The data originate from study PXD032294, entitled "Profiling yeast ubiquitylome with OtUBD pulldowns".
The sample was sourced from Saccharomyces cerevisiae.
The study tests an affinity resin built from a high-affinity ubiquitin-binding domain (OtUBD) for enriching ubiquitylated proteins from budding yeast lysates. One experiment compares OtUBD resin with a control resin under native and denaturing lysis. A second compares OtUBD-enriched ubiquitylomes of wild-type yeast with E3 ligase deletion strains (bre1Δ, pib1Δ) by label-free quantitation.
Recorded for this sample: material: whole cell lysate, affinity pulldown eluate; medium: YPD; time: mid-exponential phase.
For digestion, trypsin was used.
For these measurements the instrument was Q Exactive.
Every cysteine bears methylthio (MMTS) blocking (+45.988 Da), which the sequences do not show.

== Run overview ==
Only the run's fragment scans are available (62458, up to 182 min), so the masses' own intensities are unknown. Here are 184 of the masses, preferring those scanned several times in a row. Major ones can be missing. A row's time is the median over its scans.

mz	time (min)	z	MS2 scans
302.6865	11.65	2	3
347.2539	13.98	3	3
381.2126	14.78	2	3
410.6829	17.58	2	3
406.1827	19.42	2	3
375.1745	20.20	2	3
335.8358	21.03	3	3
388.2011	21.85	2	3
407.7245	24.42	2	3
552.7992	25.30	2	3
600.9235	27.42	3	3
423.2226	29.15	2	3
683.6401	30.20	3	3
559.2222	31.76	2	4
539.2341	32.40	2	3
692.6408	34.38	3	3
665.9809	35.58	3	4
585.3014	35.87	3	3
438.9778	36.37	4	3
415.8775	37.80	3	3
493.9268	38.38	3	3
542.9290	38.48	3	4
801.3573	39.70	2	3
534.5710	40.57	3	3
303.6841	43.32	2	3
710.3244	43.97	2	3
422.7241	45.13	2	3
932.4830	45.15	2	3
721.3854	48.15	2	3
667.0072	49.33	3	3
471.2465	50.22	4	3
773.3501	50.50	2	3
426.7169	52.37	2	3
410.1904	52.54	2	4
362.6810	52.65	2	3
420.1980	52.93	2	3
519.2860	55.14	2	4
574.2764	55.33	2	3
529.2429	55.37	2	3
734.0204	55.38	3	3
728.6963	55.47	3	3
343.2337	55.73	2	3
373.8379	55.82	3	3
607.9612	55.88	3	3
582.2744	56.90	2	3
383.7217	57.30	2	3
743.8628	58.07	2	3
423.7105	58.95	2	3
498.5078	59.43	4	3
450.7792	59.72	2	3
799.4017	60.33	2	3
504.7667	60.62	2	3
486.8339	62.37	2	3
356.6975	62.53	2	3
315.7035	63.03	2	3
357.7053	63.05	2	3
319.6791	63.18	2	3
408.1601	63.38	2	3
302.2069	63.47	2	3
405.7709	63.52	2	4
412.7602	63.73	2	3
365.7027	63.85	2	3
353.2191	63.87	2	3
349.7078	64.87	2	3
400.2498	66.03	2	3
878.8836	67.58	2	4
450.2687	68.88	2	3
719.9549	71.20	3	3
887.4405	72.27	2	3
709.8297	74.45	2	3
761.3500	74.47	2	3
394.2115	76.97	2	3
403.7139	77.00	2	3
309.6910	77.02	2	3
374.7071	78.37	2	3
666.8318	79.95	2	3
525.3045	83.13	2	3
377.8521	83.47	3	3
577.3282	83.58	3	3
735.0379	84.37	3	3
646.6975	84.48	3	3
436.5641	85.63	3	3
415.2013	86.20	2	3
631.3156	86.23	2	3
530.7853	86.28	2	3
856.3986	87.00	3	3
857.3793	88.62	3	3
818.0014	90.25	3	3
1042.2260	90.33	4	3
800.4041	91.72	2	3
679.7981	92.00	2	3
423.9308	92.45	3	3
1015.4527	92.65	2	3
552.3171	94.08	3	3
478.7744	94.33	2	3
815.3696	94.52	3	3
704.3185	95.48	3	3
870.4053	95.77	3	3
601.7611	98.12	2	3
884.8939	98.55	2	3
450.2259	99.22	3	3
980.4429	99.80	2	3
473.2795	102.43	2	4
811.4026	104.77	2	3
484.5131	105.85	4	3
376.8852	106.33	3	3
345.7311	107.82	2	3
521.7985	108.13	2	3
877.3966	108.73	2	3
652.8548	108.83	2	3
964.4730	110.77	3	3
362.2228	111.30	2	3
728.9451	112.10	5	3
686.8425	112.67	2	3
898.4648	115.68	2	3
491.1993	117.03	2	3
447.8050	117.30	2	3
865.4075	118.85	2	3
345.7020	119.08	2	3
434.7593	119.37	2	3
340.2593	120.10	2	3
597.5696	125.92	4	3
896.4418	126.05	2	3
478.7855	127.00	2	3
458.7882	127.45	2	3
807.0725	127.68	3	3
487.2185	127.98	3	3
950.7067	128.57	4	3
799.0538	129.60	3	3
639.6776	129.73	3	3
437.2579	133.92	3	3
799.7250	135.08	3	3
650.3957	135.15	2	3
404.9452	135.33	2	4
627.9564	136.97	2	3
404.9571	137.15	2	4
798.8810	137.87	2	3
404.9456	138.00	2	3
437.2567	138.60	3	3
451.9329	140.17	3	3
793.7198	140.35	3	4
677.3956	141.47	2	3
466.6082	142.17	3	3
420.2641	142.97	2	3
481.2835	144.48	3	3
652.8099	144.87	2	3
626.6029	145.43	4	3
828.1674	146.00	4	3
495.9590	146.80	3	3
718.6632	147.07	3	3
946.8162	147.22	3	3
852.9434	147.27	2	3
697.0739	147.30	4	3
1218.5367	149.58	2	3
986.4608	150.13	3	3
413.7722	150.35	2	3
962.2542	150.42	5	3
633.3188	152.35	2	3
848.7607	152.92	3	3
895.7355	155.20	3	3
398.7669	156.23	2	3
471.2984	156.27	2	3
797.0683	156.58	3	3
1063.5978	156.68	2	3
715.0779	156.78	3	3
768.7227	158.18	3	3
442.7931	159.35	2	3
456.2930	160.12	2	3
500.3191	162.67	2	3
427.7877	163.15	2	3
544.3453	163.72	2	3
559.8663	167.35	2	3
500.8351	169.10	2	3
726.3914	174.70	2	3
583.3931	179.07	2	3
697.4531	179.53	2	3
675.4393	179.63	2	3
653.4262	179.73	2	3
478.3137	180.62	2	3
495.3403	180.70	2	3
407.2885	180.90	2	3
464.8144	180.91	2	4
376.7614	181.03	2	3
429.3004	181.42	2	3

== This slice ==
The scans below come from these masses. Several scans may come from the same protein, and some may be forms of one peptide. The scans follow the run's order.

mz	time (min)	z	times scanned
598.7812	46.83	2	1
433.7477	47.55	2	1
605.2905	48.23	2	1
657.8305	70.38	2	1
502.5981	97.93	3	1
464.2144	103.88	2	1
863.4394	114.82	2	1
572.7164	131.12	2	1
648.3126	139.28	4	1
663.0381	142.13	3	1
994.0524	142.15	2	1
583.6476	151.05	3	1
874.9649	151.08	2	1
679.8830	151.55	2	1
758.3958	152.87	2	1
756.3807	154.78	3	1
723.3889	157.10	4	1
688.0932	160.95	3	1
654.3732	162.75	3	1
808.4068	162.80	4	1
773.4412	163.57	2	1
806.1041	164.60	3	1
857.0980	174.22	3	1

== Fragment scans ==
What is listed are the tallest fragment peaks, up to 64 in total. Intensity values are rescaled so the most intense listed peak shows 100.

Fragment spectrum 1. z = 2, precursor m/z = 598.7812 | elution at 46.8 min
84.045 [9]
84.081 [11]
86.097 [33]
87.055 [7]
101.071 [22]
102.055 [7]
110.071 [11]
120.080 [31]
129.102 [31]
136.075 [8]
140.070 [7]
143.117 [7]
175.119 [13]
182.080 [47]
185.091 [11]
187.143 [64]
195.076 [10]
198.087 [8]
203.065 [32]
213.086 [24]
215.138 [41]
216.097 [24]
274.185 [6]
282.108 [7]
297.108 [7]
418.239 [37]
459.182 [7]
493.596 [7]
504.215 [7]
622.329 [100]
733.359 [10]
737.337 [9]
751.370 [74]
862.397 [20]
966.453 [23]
Fragment annotation: 175.119 y1; 274.185 y2; 418.239 y4; 622.329 y6; 751.370 y7; 966.453 y9; 733.359 y7-H2O; 862.397 y8-NH3; 213.086 b2-H2O; 102.055 a1; 198.087 internal SQ-H2O; 216.097 internal SQ; 84.045 Imm-E-H2O; 101.071 Imm-Q; 120.080 Imm-F
Best hit: ETSQEGFSGVR - 0.99

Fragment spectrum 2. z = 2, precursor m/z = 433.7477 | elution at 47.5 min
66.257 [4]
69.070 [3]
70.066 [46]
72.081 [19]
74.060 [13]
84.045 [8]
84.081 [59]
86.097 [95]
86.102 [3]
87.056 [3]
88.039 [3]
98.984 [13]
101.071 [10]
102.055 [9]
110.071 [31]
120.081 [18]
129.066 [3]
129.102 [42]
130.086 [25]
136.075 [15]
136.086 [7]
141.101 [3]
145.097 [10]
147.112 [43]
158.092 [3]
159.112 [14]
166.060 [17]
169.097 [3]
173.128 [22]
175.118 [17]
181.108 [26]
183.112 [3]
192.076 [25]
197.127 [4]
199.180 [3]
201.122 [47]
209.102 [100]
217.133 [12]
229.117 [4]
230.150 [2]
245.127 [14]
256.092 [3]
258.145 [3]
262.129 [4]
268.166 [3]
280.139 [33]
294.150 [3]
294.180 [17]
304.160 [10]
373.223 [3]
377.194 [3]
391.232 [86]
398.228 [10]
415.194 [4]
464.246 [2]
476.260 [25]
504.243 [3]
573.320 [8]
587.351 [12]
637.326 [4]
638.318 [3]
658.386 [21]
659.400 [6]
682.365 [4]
Fragment annotation: 147.112 y1; 294.180 y2; 391.232 y3; 587.351 y5; 658.386 y6; 398.228 y7++; 209.102 b2; 280.139 b3; 377.194 b4; 476.260 b5; 129.102 y1-H2O; 130.086 y1-NH3; 373.223 y3-H2O; 262.129 b3-H2O; 181.108 a2; 141.101 internal AP-CO; 169.097 internal AP; 197.127 internal PV; 217.133 internal PF-CO; 245.127 internal PF; 268.166 internal APV; 70.066 Imm-P; 72.081 Imm-V; 84.081 Imm-K-NH3; 110.071 Imm-H; 120.081 Imm-F
Best hit: AHAPVPFK - 0.99

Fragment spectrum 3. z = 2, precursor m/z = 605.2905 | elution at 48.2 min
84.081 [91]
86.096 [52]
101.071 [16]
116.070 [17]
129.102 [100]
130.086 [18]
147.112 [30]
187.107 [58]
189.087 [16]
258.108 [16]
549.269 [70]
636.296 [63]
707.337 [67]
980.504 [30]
Fragment annotation: 147.112 y1; 549.269 y5; 636.296 y6; 707.337 y7; 189.087 b2; 129.102 y1-H2O; 130.086 y1-NH3; 258.108 b3-H2O; 84.081 Imm-K-NH3; 86.096 Imm-L/I
Best hit: STSNLASPMSSK - 0.90

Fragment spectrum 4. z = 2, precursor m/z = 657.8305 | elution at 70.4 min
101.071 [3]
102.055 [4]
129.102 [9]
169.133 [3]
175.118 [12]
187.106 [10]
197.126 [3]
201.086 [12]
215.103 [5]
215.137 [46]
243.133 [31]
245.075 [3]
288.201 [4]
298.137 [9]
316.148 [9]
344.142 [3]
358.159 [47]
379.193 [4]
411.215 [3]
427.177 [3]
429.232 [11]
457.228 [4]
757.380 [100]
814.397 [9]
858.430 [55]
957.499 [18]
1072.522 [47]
Fragment annotation: 175.118 y1; 288.201 y2; 757.380 y6; 379.193 y6++; 858.430 y7; 957.499 y8; 1072.522 y9; 243.133 b2; 358.159 b3; 457.228 b4; 215.137 a2; 429.232 a4; 187.106 internal DV-CO; 215.103 internal DV; 245.075 internal ED; 298.137 internal DVT-H2O; 316.148 internal DVT; 344.142 internal EDV; 102.055 Imm-E
Best hit: LEDVTPNEELR - 0.99

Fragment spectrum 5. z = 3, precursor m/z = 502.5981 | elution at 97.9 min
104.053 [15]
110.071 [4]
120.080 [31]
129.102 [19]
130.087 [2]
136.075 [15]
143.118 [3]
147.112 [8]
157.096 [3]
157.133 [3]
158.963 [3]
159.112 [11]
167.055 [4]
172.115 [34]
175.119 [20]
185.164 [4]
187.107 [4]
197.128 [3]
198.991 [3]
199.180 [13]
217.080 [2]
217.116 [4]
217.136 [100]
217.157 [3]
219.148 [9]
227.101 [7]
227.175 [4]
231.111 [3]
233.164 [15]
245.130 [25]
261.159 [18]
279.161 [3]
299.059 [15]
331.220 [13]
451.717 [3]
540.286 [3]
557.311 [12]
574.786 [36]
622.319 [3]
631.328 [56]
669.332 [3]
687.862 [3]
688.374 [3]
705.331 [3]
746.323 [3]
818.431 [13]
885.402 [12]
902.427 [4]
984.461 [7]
Fragment annotation: 175.119 y1; 331.220 y2; 557.311 y4; 279.161 y4++; 902.427 y7; 451.717 y7++; 574.786 y9++; 631.328 y10++; 687.862 y11++; 245.130 b2; 540.286 y4-NH3; 669.332 y5-NH3; 885.402 y7-NH3; 984.461 y8-NH3; 622.319 y10-H2O++; 217.136 a2; 159.112 internal VS-CO; 187.107 internal VS; 199.180 internal II-CO; 217.080 internal SE; 227.101 internal EP; 227.175 internal II; 233.164 internal IF-CO; 261.159 internal IF; 104.053 Imm-M; 120.080 Imm-F
Best hit: MIIFVSEEPERR - 0.99

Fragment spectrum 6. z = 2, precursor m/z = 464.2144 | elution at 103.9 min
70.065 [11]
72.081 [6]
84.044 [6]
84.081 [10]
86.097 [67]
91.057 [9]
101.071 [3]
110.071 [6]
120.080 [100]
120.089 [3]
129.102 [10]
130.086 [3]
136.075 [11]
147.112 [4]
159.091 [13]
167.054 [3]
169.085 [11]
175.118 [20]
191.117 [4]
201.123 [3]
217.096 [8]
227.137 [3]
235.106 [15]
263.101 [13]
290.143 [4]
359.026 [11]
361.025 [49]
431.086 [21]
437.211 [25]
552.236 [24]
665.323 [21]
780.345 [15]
Fragment annotation: 175.118 y1; 290.143 y2; 437.211 y3; 552.236 y4; 665.323 y5; 780.345 y6; 263.101 b2; 235.106 a2; 86.097 Imm-L/I; 120.080 Imm-F
Best hit: FDIDFDR - 0.99

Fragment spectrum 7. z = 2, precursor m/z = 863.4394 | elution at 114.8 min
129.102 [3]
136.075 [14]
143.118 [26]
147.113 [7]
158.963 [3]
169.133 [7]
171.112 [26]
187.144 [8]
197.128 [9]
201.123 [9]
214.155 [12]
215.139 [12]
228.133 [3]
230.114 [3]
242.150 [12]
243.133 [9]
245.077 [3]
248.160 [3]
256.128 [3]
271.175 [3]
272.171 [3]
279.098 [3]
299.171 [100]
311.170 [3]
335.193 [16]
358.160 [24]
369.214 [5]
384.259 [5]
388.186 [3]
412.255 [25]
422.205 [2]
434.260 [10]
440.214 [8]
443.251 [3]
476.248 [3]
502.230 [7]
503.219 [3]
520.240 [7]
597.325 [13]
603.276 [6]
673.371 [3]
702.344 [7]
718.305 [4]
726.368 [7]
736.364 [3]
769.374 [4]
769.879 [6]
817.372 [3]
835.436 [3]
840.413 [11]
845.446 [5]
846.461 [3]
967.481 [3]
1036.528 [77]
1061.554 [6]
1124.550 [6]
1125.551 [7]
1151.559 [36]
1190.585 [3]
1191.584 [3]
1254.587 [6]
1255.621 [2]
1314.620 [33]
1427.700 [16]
Fragment annotation: 147.113 y1; 248.160 y2; 335.193 y3; 434.260 y4; 597.325 y5; 726.368 y6; 840.413 y7; 1036.528 y9; 1151.559 y10; 1314.620 y11; 1427.700 y12; 171.112 b2; 299.171 b3; 412.255 b4; 129.102 y1-H2O; 769.879 y13-NH3++; 143.118 a2; 271.175 a3; 384.259 a4; 169.133 internal PV-CO; 197.128 internal PV; 214.155 internal QL-CO; 228.133 internal VQ; 242.150 internal QL; 279.098 internal YD; 311.170 internal PVN; 440.214 internal PVNE; 520.240 internal QLYD; 603.276 internal PVNEY; 702.344 internal PVNEYV; 136.075 Imm-Y
Best hit: AVQLYDPVNEYVSTK - 0.99

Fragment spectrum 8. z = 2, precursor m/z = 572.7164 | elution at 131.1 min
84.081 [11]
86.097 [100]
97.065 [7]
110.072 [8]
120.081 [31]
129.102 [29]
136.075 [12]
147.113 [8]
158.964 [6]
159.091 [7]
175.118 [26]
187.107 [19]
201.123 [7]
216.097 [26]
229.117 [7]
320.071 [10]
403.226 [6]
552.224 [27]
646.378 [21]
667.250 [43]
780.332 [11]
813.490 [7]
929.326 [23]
Fragment annotation: 175.118 y1; 403.226 y3; 552.224 y4; 667.250 y5; 780.332 y6; 929.326 y7; 216.097 b2; 201.123 internal LD-CO; 229.117 internal LD; 86.097 Imm-L/I
Best hit: TNCLDCLDR - 0.99

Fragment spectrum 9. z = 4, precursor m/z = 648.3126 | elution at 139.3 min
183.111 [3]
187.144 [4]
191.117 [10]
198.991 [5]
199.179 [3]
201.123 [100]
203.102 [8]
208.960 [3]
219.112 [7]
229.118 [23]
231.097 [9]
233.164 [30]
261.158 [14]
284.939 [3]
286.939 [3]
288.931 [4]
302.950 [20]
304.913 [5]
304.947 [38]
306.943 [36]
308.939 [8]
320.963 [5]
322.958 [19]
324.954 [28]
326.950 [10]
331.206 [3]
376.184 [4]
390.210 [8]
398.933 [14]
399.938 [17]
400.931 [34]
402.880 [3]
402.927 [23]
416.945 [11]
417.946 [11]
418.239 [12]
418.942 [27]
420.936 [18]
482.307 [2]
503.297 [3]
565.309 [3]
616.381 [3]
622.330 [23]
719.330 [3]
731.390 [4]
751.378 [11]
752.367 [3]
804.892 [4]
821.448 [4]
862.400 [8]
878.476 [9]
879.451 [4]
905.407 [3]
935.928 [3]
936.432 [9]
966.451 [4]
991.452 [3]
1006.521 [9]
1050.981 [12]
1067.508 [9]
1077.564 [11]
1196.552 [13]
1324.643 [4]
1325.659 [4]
Fragment annotation: 331.206 y3; 418.239 y4; 565.309 y5; 622.330 y6; 751.378 y7; 966.451 y9; 1067.508 y10; 1196.552 y11; 1324.643 y12; 804.892 y14++; 862.400 y15++; 935.928 y16++; 1050.981 y18++; 229.118 b2; 376.184 b3; 991.452 y17-H2O++; 201.123 a2; 936.432 y16++ isotope
Best hit: DIFLTEFDFHKETSQEGFSGVR at M+1 - 0.99

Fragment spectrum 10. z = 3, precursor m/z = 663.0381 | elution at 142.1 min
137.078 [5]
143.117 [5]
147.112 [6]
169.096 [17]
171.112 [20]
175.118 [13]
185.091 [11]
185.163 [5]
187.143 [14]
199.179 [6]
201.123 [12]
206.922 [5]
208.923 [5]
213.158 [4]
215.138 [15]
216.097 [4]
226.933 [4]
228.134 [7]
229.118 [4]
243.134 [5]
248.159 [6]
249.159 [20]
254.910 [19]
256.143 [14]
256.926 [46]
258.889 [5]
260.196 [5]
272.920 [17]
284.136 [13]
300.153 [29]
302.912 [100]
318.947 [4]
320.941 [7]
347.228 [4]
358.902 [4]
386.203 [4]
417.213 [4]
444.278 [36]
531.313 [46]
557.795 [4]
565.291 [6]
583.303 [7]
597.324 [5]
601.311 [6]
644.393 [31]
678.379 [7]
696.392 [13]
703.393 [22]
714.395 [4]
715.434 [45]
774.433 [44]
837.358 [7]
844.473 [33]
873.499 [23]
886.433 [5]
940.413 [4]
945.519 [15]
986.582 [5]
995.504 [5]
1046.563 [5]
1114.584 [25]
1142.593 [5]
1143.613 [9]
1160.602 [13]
Fragment annotation: 147.112 y1; 260.196 y2; 347.228 y3; 444.278 y4; 531.313 y5; 644.393 y6; 715.434 y7; 844.473 y8; 945.519 y9; 1046.563 y10; 1160.602 y11; 171.112 b2; 300.153 b3; 714.395 b7; 1143.613 b11; 1142.593 y11-H2O; 678.379 y13-NH3++; 597.324 b6-H2O; 696.392 b7-H2O; 143.117 a2
Best hit: IGELTTVINTTEAISPSLK - 0.99

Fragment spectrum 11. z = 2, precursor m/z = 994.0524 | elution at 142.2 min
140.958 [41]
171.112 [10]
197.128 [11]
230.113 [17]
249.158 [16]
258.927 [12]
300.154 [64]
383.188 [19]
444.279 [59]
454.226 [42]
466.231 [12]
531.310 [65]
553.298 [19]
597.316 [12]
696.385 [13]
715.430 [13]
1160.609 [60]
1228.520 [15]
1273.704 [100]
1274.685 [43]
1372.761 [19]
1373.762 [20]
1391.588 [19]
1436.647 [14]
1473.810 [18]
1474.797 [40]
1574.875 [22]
The same neutral mass as scan 10, in a different charge state and at about the same time. Shared peaks include scan 10's b2, b3, y4, y5, y7 and y11.
Fragment annotation: 444.279 y4; 531.310 y5; 715.430 y7; 1160.609 y11; 1273.704 y12; 1372.761 y13; 1473.810 y14; 171.112 b2; 300.154 b3; 597.316 b6-H2O; 696.385 b7-H2O; 1373.762 y13 isotope
Best hit: IGELTTVINTTEAISPSLK - 0.99

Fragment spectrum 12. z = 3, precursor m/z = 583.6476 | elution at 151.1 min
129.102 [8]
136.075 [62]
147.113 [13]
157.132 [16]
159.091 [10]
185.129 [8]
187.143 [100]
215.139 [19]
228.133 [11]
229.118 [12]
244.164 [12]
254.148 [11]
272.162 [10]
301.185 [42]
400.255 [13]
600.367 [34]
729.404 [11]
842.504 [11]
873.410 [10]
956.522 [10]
Fragment annotation: 147.113 y1; 244.164 y2; 301.185 y3; 400.255 y4; 600.367 y6; 729.404 y7; 842.504 y8; 185.129 b2; 272.162 b3; 129.102 y1-H2O; 254.148 b3-H2O; 157.132 a2; 228.133 internal LN; 136.075 Imm-Y
Best hit: LASMLNYNLESLVGPK - 0.99

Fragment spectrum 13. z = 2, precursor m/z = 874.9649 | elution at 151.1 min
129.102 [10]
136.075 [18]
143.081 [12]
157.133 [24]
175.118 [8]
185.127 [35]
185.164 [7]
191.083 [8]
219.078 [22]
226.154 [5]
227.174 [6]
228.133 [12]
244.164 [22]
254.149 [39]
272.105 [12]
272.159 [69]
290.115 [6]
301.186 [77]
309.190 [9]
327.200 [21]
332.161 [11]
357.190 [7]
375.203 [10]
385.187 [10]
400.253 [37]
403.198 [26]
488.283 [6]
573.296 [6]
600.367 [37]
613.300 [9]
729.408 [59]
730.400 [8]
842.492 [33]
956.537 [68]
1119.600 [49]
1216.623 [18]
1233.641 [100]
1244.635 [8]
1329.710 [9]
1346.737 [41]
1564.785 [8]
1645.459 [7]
The same neutral mass as scan 12, in a different charge state and at about the same time. The peaks in common include scan 12's b2, b3, y2, y3, y4, y6, y7 and y8.
Fragment annotation: 244.164 y2; 301.186 y3; 400.253 y4; 600.367 y6; 729.408 y7; 842.492 y8; 956.537 y9; 1119.600 y10; 1233.641 y11; 1564.785 y14; 185.127 b2; 272.159 b3; 403.198 b4; 129.102 y1-H2O; 226.154 y2-H2O; 1216.623 y11-NH3; 254.149 b3-H2O; 385.187 b4-H2O; 613.300 b6-NH3; 157.133 a2; 375.203 a4; 191.083 internal SM-CO; 219.078 internal SM; 228.133 internal LN; 272.105 internal ASM-H2O; 290.115 internal ASM; 332.161 internal SML; 136.075 Imm-Y
Best hit: LASMLNYNLESLVGPK - 0.99

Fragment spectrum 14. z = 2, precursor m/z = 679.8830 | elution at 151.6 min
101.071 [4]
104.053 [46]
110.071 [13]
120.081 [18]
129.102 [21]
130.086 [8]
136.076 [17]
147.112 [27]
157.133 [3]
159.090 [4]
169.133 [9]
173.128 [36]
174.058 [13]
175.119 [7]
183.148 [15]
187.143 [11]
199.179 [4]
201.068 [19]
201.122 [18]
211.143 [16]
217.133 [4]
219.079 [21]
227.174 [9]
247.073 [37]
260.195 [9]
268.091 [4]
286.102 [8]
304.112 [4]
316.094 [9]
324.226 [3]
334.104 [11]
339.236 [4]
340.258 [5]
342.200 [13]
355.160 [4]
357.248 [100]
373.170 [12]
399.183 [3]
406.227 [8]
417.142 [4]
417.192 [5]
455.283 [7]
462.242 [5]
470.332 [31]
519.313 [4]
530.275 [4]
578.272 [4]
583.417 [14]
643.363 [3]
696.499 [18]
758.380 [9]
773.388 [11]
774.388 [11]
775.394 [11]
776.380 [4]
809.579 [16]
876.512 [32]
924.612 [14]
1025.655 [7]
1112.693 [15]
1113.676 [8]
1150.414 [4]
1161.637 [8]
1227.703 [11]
Fragment annotation: 147.112 y1; 260.195 y2; 357.248 y3; 470.332 y4; 583.417 y5; 696.499 y6; 809.579 y7; 924.612 y8; 1025.655 y9; 1112.693 y10; 1227.703 y11; 247.073 b2; 334.104 b3; 129.102 y1-H2O; 130.086 y1-NH3; 339.236 y3-H2O; 316.094 b3-H2O; 417.142 b4-H2O; 219.079 a2; 183.148 internal LP-CO; 199.179 internal LI-CO; 211.143 internal LP; 227.174 internal LI; 286.102 internal DST-H2O; 304.112 internal DST; 324.226 internal LLP; 340.258 internal LIL; 342.200 internal DLI; 455.283 internal DLIL; 104.053 Imm-M
Best hit: MDSTDLILLPLK - 0.99

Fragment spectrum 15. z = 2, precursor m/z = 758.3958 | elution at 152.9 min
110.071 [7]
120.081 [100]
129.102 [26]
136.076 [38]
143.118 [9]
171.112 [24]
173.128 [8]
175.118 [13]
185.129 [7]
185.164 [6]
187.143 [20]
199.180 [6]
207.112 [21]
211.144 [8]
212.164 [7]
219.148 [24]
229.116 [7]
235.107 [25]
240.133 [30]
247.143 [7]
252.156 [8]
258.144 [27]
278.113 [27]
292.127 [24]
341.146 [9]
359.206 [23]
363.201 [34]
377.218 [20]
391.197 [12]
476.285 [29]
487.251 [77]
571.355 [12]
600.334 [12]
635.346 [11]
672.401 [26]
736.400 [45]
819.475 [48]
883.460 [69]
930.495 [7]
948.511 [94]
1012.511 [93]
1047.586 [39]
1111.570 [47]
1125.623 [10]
Fragment annotation: 175.118 y1; 635.346 y5; 736.400 y6; 883.460 y7; 1012.511 y8; 1111.570 y9; 171.112 b2; 258.144 b3; 571.355 y5-CH4SO; 672.401 y6-CH4SO; 819.475 y7-CH4SO; 948.511 y8-CH4SO; 1047.586 y9-CH4SO; 240.133 b3-H2O; 143.118 a2; 292.127 internal GSF; 391.197 internal GSFV; 120.081 Imm-F
Best hit: LGSFVEFTTM[Oxidation]VLR - 0.99

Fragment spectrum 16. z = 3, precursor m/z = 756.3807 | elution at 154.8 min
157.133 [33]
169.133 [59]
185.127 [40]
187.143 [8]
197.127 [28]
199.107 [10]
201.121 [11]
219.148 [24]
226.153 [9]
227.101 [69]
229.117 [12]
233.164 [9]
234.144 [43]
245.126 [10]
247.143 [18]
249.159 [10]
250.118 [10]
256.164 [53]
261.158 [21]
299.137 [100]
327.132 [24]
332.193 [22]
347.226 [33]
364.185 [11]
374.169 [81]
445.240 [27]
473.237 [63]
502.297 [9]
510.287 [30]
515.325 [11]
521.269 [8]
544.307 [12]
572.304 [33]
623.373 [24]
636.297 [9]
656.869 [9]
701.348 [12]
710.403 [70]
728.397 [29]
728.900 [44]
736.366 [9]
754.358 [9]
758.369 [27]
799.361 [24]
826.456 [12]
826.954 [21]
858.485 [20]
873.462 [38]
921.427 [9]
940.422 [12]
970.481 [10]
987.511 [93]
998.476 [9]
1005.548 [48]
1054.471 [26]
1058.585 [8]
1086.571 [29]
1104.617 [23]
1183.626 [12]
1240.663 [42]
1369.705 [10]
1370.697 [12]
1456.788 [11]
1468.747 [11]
Fragment annotation: 234.144 y2; 347.226 y3; 510.287 y4; 623.373 y5; 710.403 y6; 873.462 y7; 987.511 y8; 1086.571 y9; 1183.626 y10; 1240.663 y11; 1369.705 y12; 1468.747 y13; 327.132 b2; 799.361 b6; 970.481 y8-NH3; 299.137 a2; 364.185 internal YSL; 374.169 internal PEF; 473.237 internal PEFV; 572.304 internal PEFVV; 701.348 internal PEFVVE; 1370.697 y12 isotope
Best hit: YYPEFVVEGPVNYSLYISK - 0.99

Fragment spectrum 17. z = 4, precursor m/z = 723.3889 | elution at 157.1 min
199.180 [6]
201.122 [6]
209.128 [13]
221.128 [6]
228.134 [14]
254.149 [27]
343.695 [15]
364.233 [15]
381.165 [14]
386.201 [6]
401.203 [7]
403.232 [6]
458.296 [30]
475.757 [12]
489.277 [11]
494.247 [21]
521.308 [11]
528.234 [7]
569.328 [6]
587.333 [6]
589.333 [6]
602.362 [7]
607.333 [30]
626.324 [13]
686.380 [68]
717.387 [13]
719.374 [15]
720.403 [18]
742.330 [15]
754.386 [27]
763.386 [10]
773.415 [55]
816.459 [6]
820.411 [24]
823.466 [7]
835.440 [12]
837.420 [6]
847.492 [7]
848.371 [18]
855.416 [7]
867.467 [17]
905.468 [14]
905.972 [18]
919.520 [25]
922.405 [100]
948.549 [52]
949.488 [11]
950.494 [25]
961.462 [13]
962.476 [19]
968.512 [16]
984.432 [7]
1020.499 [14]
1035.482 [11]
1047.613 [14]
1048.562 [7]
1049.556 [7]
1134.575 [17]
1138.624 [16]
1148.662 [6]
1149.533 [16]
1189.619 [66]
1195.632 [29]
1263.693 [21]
Fragment annotation: 458.296 y4; 587.333 y5; 919.520 y8; 1048.562 y9; 1195.632 y10; 763.386 y14++; 820.411 y15++; 905.468 y17++; 364.233 b3; 626.324 b5; 754.386 b6; 867.467 b7; 968.512 b8; 1138.624 b10; 569.328 y5-H2O; 950.494 b8-H2O; 475.757 b8-H2O++; 199.180 a2; 905.972 y17++ isotope; 1049.556 y9 isotope
Best hit: LLHFDQLTLGINSGSVFEGFKEPTLK - 0.99

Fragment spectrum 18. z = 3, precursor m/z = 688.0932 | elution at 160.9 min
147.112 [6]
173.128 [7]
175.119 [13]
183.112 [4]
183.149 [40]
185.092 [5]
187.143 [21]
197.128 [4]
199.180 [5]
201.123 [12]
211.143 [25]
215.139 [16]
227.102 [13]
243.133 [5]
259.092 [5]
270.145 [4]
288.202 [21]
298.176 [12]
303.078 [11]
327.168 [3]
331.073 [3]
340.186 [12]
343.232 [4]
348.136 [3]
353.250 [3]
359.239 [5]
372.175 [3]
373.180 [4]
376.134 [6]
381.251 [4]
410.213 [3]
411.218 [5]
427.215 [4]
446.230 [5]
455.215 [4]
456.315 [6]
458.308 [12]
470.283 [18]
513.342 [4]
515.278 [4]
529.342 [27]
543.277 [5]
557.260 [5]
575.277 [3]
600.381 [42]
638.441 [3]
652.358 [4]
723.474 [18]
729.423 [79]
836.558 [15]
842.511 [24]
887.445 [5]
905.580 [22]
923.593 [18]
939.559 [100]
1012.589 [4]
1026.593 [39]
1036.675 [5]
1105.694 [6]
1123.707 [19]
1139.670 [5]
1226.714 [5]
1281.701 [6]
Fragment annotation: 175.119 y1; 288.202 y2; 359.239 y3; 458.308 y4; 529.342 y5; 600.381 y6; 729.423 y7; 842.511 y8; 939.559 y9; 470.283 y9++; 1026.593 y10; 1139.670 y11; 1226.714 y12; 343.232 b3; 456.315 b4; 513.342 b5; 723.474 b7; 836.558 b8; 923.593 b9; 1036.675 b10; 1123.707 b11; 905.580 b9-H2O; 1105.694 b11-H2O; 173.128 internal LS-CO; 183.112 internal LS-H2O; 183.149 internal PI-CO; 185.092 internal SP; 187.143 internal TI-CO; 197.128 internal TI-H2O; 201.123 internal LS; 211.143 internal PI; 215.139 internal TI; 243.133 internal IE; 298.176 internal LSP; 340.186 internal PIE; 381.251 internal ILGP; 427.215 internal SPIE
Best hit: KTILGPILSLSPIEAAVAIR - 0.99

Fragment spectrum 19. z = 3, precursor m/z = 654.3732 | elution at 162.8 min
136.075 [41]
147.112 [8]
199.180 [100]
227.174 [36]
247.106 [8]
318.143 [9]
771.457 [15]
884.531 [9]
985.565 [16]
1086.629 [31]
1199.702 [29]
Fragment annotation: 147.112 y1; 771.457 y6; 884.531 y7; 985.565 y8; 1086.629 y9; 1199.702 y10; 227.174 b2; 199.180 a2; 136.075 Imm-Y
Best hit: IIYTAAELTTIFNHIIK - 0.90

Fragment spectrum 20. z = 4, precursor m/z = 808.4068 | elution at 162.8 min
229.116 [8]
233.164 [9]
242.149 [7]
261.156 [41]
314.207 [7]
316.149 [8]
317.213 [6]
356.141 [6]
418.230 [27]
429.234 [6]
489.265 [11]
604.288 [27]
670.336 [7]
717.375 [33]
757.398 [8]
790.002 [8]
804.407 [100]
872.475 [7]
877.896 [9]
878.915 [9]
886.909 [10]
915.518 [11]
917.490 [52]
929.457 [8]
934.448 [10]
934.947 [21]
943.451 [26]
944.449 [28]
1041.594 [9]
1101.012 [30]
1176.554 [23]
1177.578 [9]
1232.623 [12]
Fragment annotation: 489.265 y4; 604.288 y5; 717.375 y6; 804.407 y7; 917.490 y8; 1232.623 y11; 261.156 b2; 1176.554 b9; 886.909 b15++; 943.451 b16++; 1101.012 b19++; 877.896 b15-H2O++; 934.448 b16-H2O++; 934.947 b16-NH3++; 233.164 a2; 229.116 internal DL; 314.207 internal SLI; 316.149 internal ISD; 356.141 internal PEE; 429.234 internal LISD
Best hit: LFTEYKQEHPEEPGSLISDLLSLDLDNK - 0.90

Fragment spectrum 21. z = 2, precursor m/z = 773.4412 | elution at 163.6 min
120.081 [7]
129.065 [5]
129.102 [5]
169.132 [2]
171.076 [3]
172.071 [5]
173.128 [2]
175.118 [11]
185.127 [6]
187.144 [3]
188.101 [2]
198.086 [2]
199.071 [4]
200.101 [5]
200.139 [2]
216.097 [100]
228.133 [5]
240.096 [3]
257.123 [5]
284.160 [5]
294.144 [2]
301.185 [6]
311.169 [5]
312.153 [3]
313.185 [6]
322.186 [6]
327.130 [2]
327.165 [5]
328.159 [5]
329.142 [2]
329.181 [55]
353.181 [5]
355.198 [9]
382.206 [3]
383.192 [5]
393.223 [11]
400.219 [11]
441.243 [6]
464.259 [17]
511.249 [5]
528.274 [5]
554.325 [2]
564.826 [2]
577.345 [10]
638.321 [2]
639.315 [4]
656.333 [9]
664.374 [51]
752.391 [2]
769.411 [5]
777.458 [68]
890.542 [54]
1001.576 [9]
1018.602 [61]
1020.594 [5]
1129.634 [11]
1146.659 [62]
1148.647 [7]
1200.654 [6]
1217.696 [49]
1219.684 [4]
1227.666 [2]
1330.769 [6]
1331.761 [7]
Fragment annotation: 175.118 y1; 322.186 y2; 393.223 y3; 464.259 y4; 577.345 y5; 664.374 y6; 777.458 y7; 890.542 y8; 1018.602 y9; 1146.659 y10; 1217.696 y11; 1330.769 y12; 216.097 b2; 329.181 b3; 400.219 b4; 528.274 b5; 656.333 b6; 769.411 b7; 1001.576 y9-NH3; 1129.634 y10-NH3; 564.826 y10-H2O++; 198.086 b2-H2O; 199.071 b2-NH3; 311.169 b3-H2O; 312.153 b3-NH3; 382.206 b4-H2O; 383.192 b4-NH3; 511.249 b5-NH3; 638.321 b6-H2O; 752.391 b7-NH3; 188.101 a2; 301.185 a3; 185.127 internal LA; 200.101 internal AQ; 200.139 internal NL-CO; 228.133 internal NL; 257.123 internal QQ; 313.185 internal LAQ; 328.159 internal AQQ; 441.243 internal LAQQ; 120.081 Imm-F; 1331.761 y12 isotope
Best hit: TNLAQQIISLAAFR - 0.99

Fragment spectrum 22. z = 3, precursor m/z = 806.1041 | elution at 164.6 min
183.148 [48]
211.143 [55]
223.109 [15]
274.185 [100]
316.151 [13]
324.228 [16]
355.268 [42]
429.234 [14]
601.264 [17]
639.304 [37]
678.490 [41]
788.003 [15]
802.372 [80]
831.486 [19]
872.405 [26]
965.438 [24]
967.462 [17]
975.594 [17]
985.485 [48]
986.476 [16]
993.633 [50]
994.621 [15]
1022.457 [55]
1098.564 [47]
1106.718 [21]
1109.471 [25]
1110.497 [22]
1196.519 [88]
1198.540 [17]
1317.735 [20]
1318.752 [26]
Fragment annotation: 274.185 y2; 639.304 y5; 802.372 y6; 965.438 y7; 1022.457 y8; 1196.519 y10; 355.268 b3; 678.490 b6; 993.633 b9; 1106.718 b10; 183.148 internal IP-CO; 211.143 internal IP; 316.151 internal LDS; 324.228 internal LIP; 429.234 internal ILDS
Best hit: KLIPLILDSLLSSGYYSYDVR at M+1 - 0.90

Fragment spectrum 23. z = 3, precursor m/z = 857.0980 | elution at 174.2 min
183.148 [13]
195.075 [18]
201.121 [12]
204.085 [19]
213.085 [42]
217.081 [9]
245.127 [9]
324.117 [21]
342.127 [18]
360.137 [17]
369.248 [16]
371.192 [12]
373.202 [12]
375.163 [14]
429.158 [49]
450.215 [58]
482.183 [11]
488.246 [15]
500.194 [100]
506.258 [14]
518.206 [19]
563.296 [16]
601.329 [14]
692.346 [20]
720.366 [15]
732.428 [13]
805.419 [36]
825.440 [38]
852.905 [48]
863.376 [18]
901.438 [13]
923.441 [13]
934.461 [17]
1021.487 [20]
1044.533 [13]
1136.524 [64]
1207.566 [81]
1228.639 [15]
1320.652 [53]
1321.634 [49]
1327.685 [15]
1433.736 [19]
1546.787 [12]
Fragment annotation: 450.215 y4; 563.296 y5; 692.346 y6; 805.419 y7; 934.461 y8; 1021.487 y9; 1136.524 y10; 1207.566 y11; 1320.652 y12; 1546.787 y14; 360.137 b3; 518.206 b5; 1433.736 b14; 213.085 b2-H2O; 342.127 b3-H2O; 429.158 b4-H2O; 500.194 b5-H2O; 863.376 b8-H2O; 201.121 internal LS; 217.081 internal ES; 369.248 internal AALI
Best hit: [Acetyl]-STESALSYAALILADSEIEISSEK - 0.90

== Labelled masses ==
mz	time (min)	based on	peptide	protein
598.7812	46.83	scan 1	ETSQEGFSGVR	INP53
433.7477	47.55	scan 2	AHAPVPFK	UFD2
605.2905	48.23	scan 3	STSNLASPMSSK	INP53
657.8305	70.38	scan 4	LEDVTPNEELR	UFD2
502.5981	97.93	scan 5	MIIFVSEEPERR	INP53
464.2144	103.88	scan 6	FDIDFDR	YAT2
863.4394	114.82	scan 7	AVQLYDPVNEYVSTK	INP53
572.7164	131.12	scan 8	TNCLDCLDR	INP53 (or a close relative)
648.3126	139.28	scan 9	DIFLTEFDFHKETSQEGFSGVR at M+1	INP53
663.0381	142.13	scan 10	IGELTTVINTTEAISPSLK	KHA1
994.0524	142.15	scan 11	IGELTTVINTTEAISPSLK	KHA1
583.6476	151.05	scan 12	LASMLNYNLESLVGPK	UFD2
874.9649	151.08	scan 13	LASMLNYNLESLVGPK	UFD2
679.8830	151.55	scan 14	MDSTDLILLPLK	KHA1
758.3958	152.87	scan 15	LGSFVEFTTM[Oxidation]VLR	UFD2
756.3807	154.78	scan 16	YYPEFVVEGPVNYSLYISK	UFD2
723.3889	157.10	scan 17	LLHFDQLTLGINSGSVFEGFKEPTLK	INP53
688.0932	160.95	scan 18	KTILGPILSLSPIEAAVAIR	UFD2
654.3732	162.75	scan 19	IIYTAAELTTIFNHIIK	YAT2
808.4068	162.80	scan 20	LFTEYKQEHPEEPGSLISDLLSLDLDNK	INP53
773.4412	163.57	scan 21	TNLAQQIISLAAFR	INP53
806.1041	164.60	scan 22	KLIPLILDSLLSSGYYSYDVR at M+1	INP53
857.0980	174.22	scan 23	[Acetyl]-STESALSYAALILADSEIEISSEK	RPP1A

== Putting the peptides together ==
- Scans 1, 3, 5, 7, 8, 9, 17, 20, 21 and 22: 10 peptides of Polyphosphatidylinositol phosphatase INP53 (INP53, Q12271). These scans cover residues 1-12, 363-405, 419-441, 538-552, 773-798, 875-902 and 1029-1040 of its 1107 residues. 1 of the peptides could also come from a close relative.
- Scans 2, 4, 12, 13, 15, 16 and 18: 6 peptides of E4 ubiquitin-protein ligase UFD2 (UFD2, P54860). These scans cover residues 214-233, 517-543, 555-567, 768-783 and 931-941 of its 961 residues.
- Scans 6 and 19: 2 peptides of Carnitine O-acetyltransferase YAT2 (YAT2, P40017). These scans cover residues 273-289 and 905-911 of its 923 residues.
- Scans 10, 11 and 14: 2 peptides of K(+)/H(+) antiporter 1 (KHA1, P40309). These scans cover residues 478-496 and 643-654 of its 873 residues.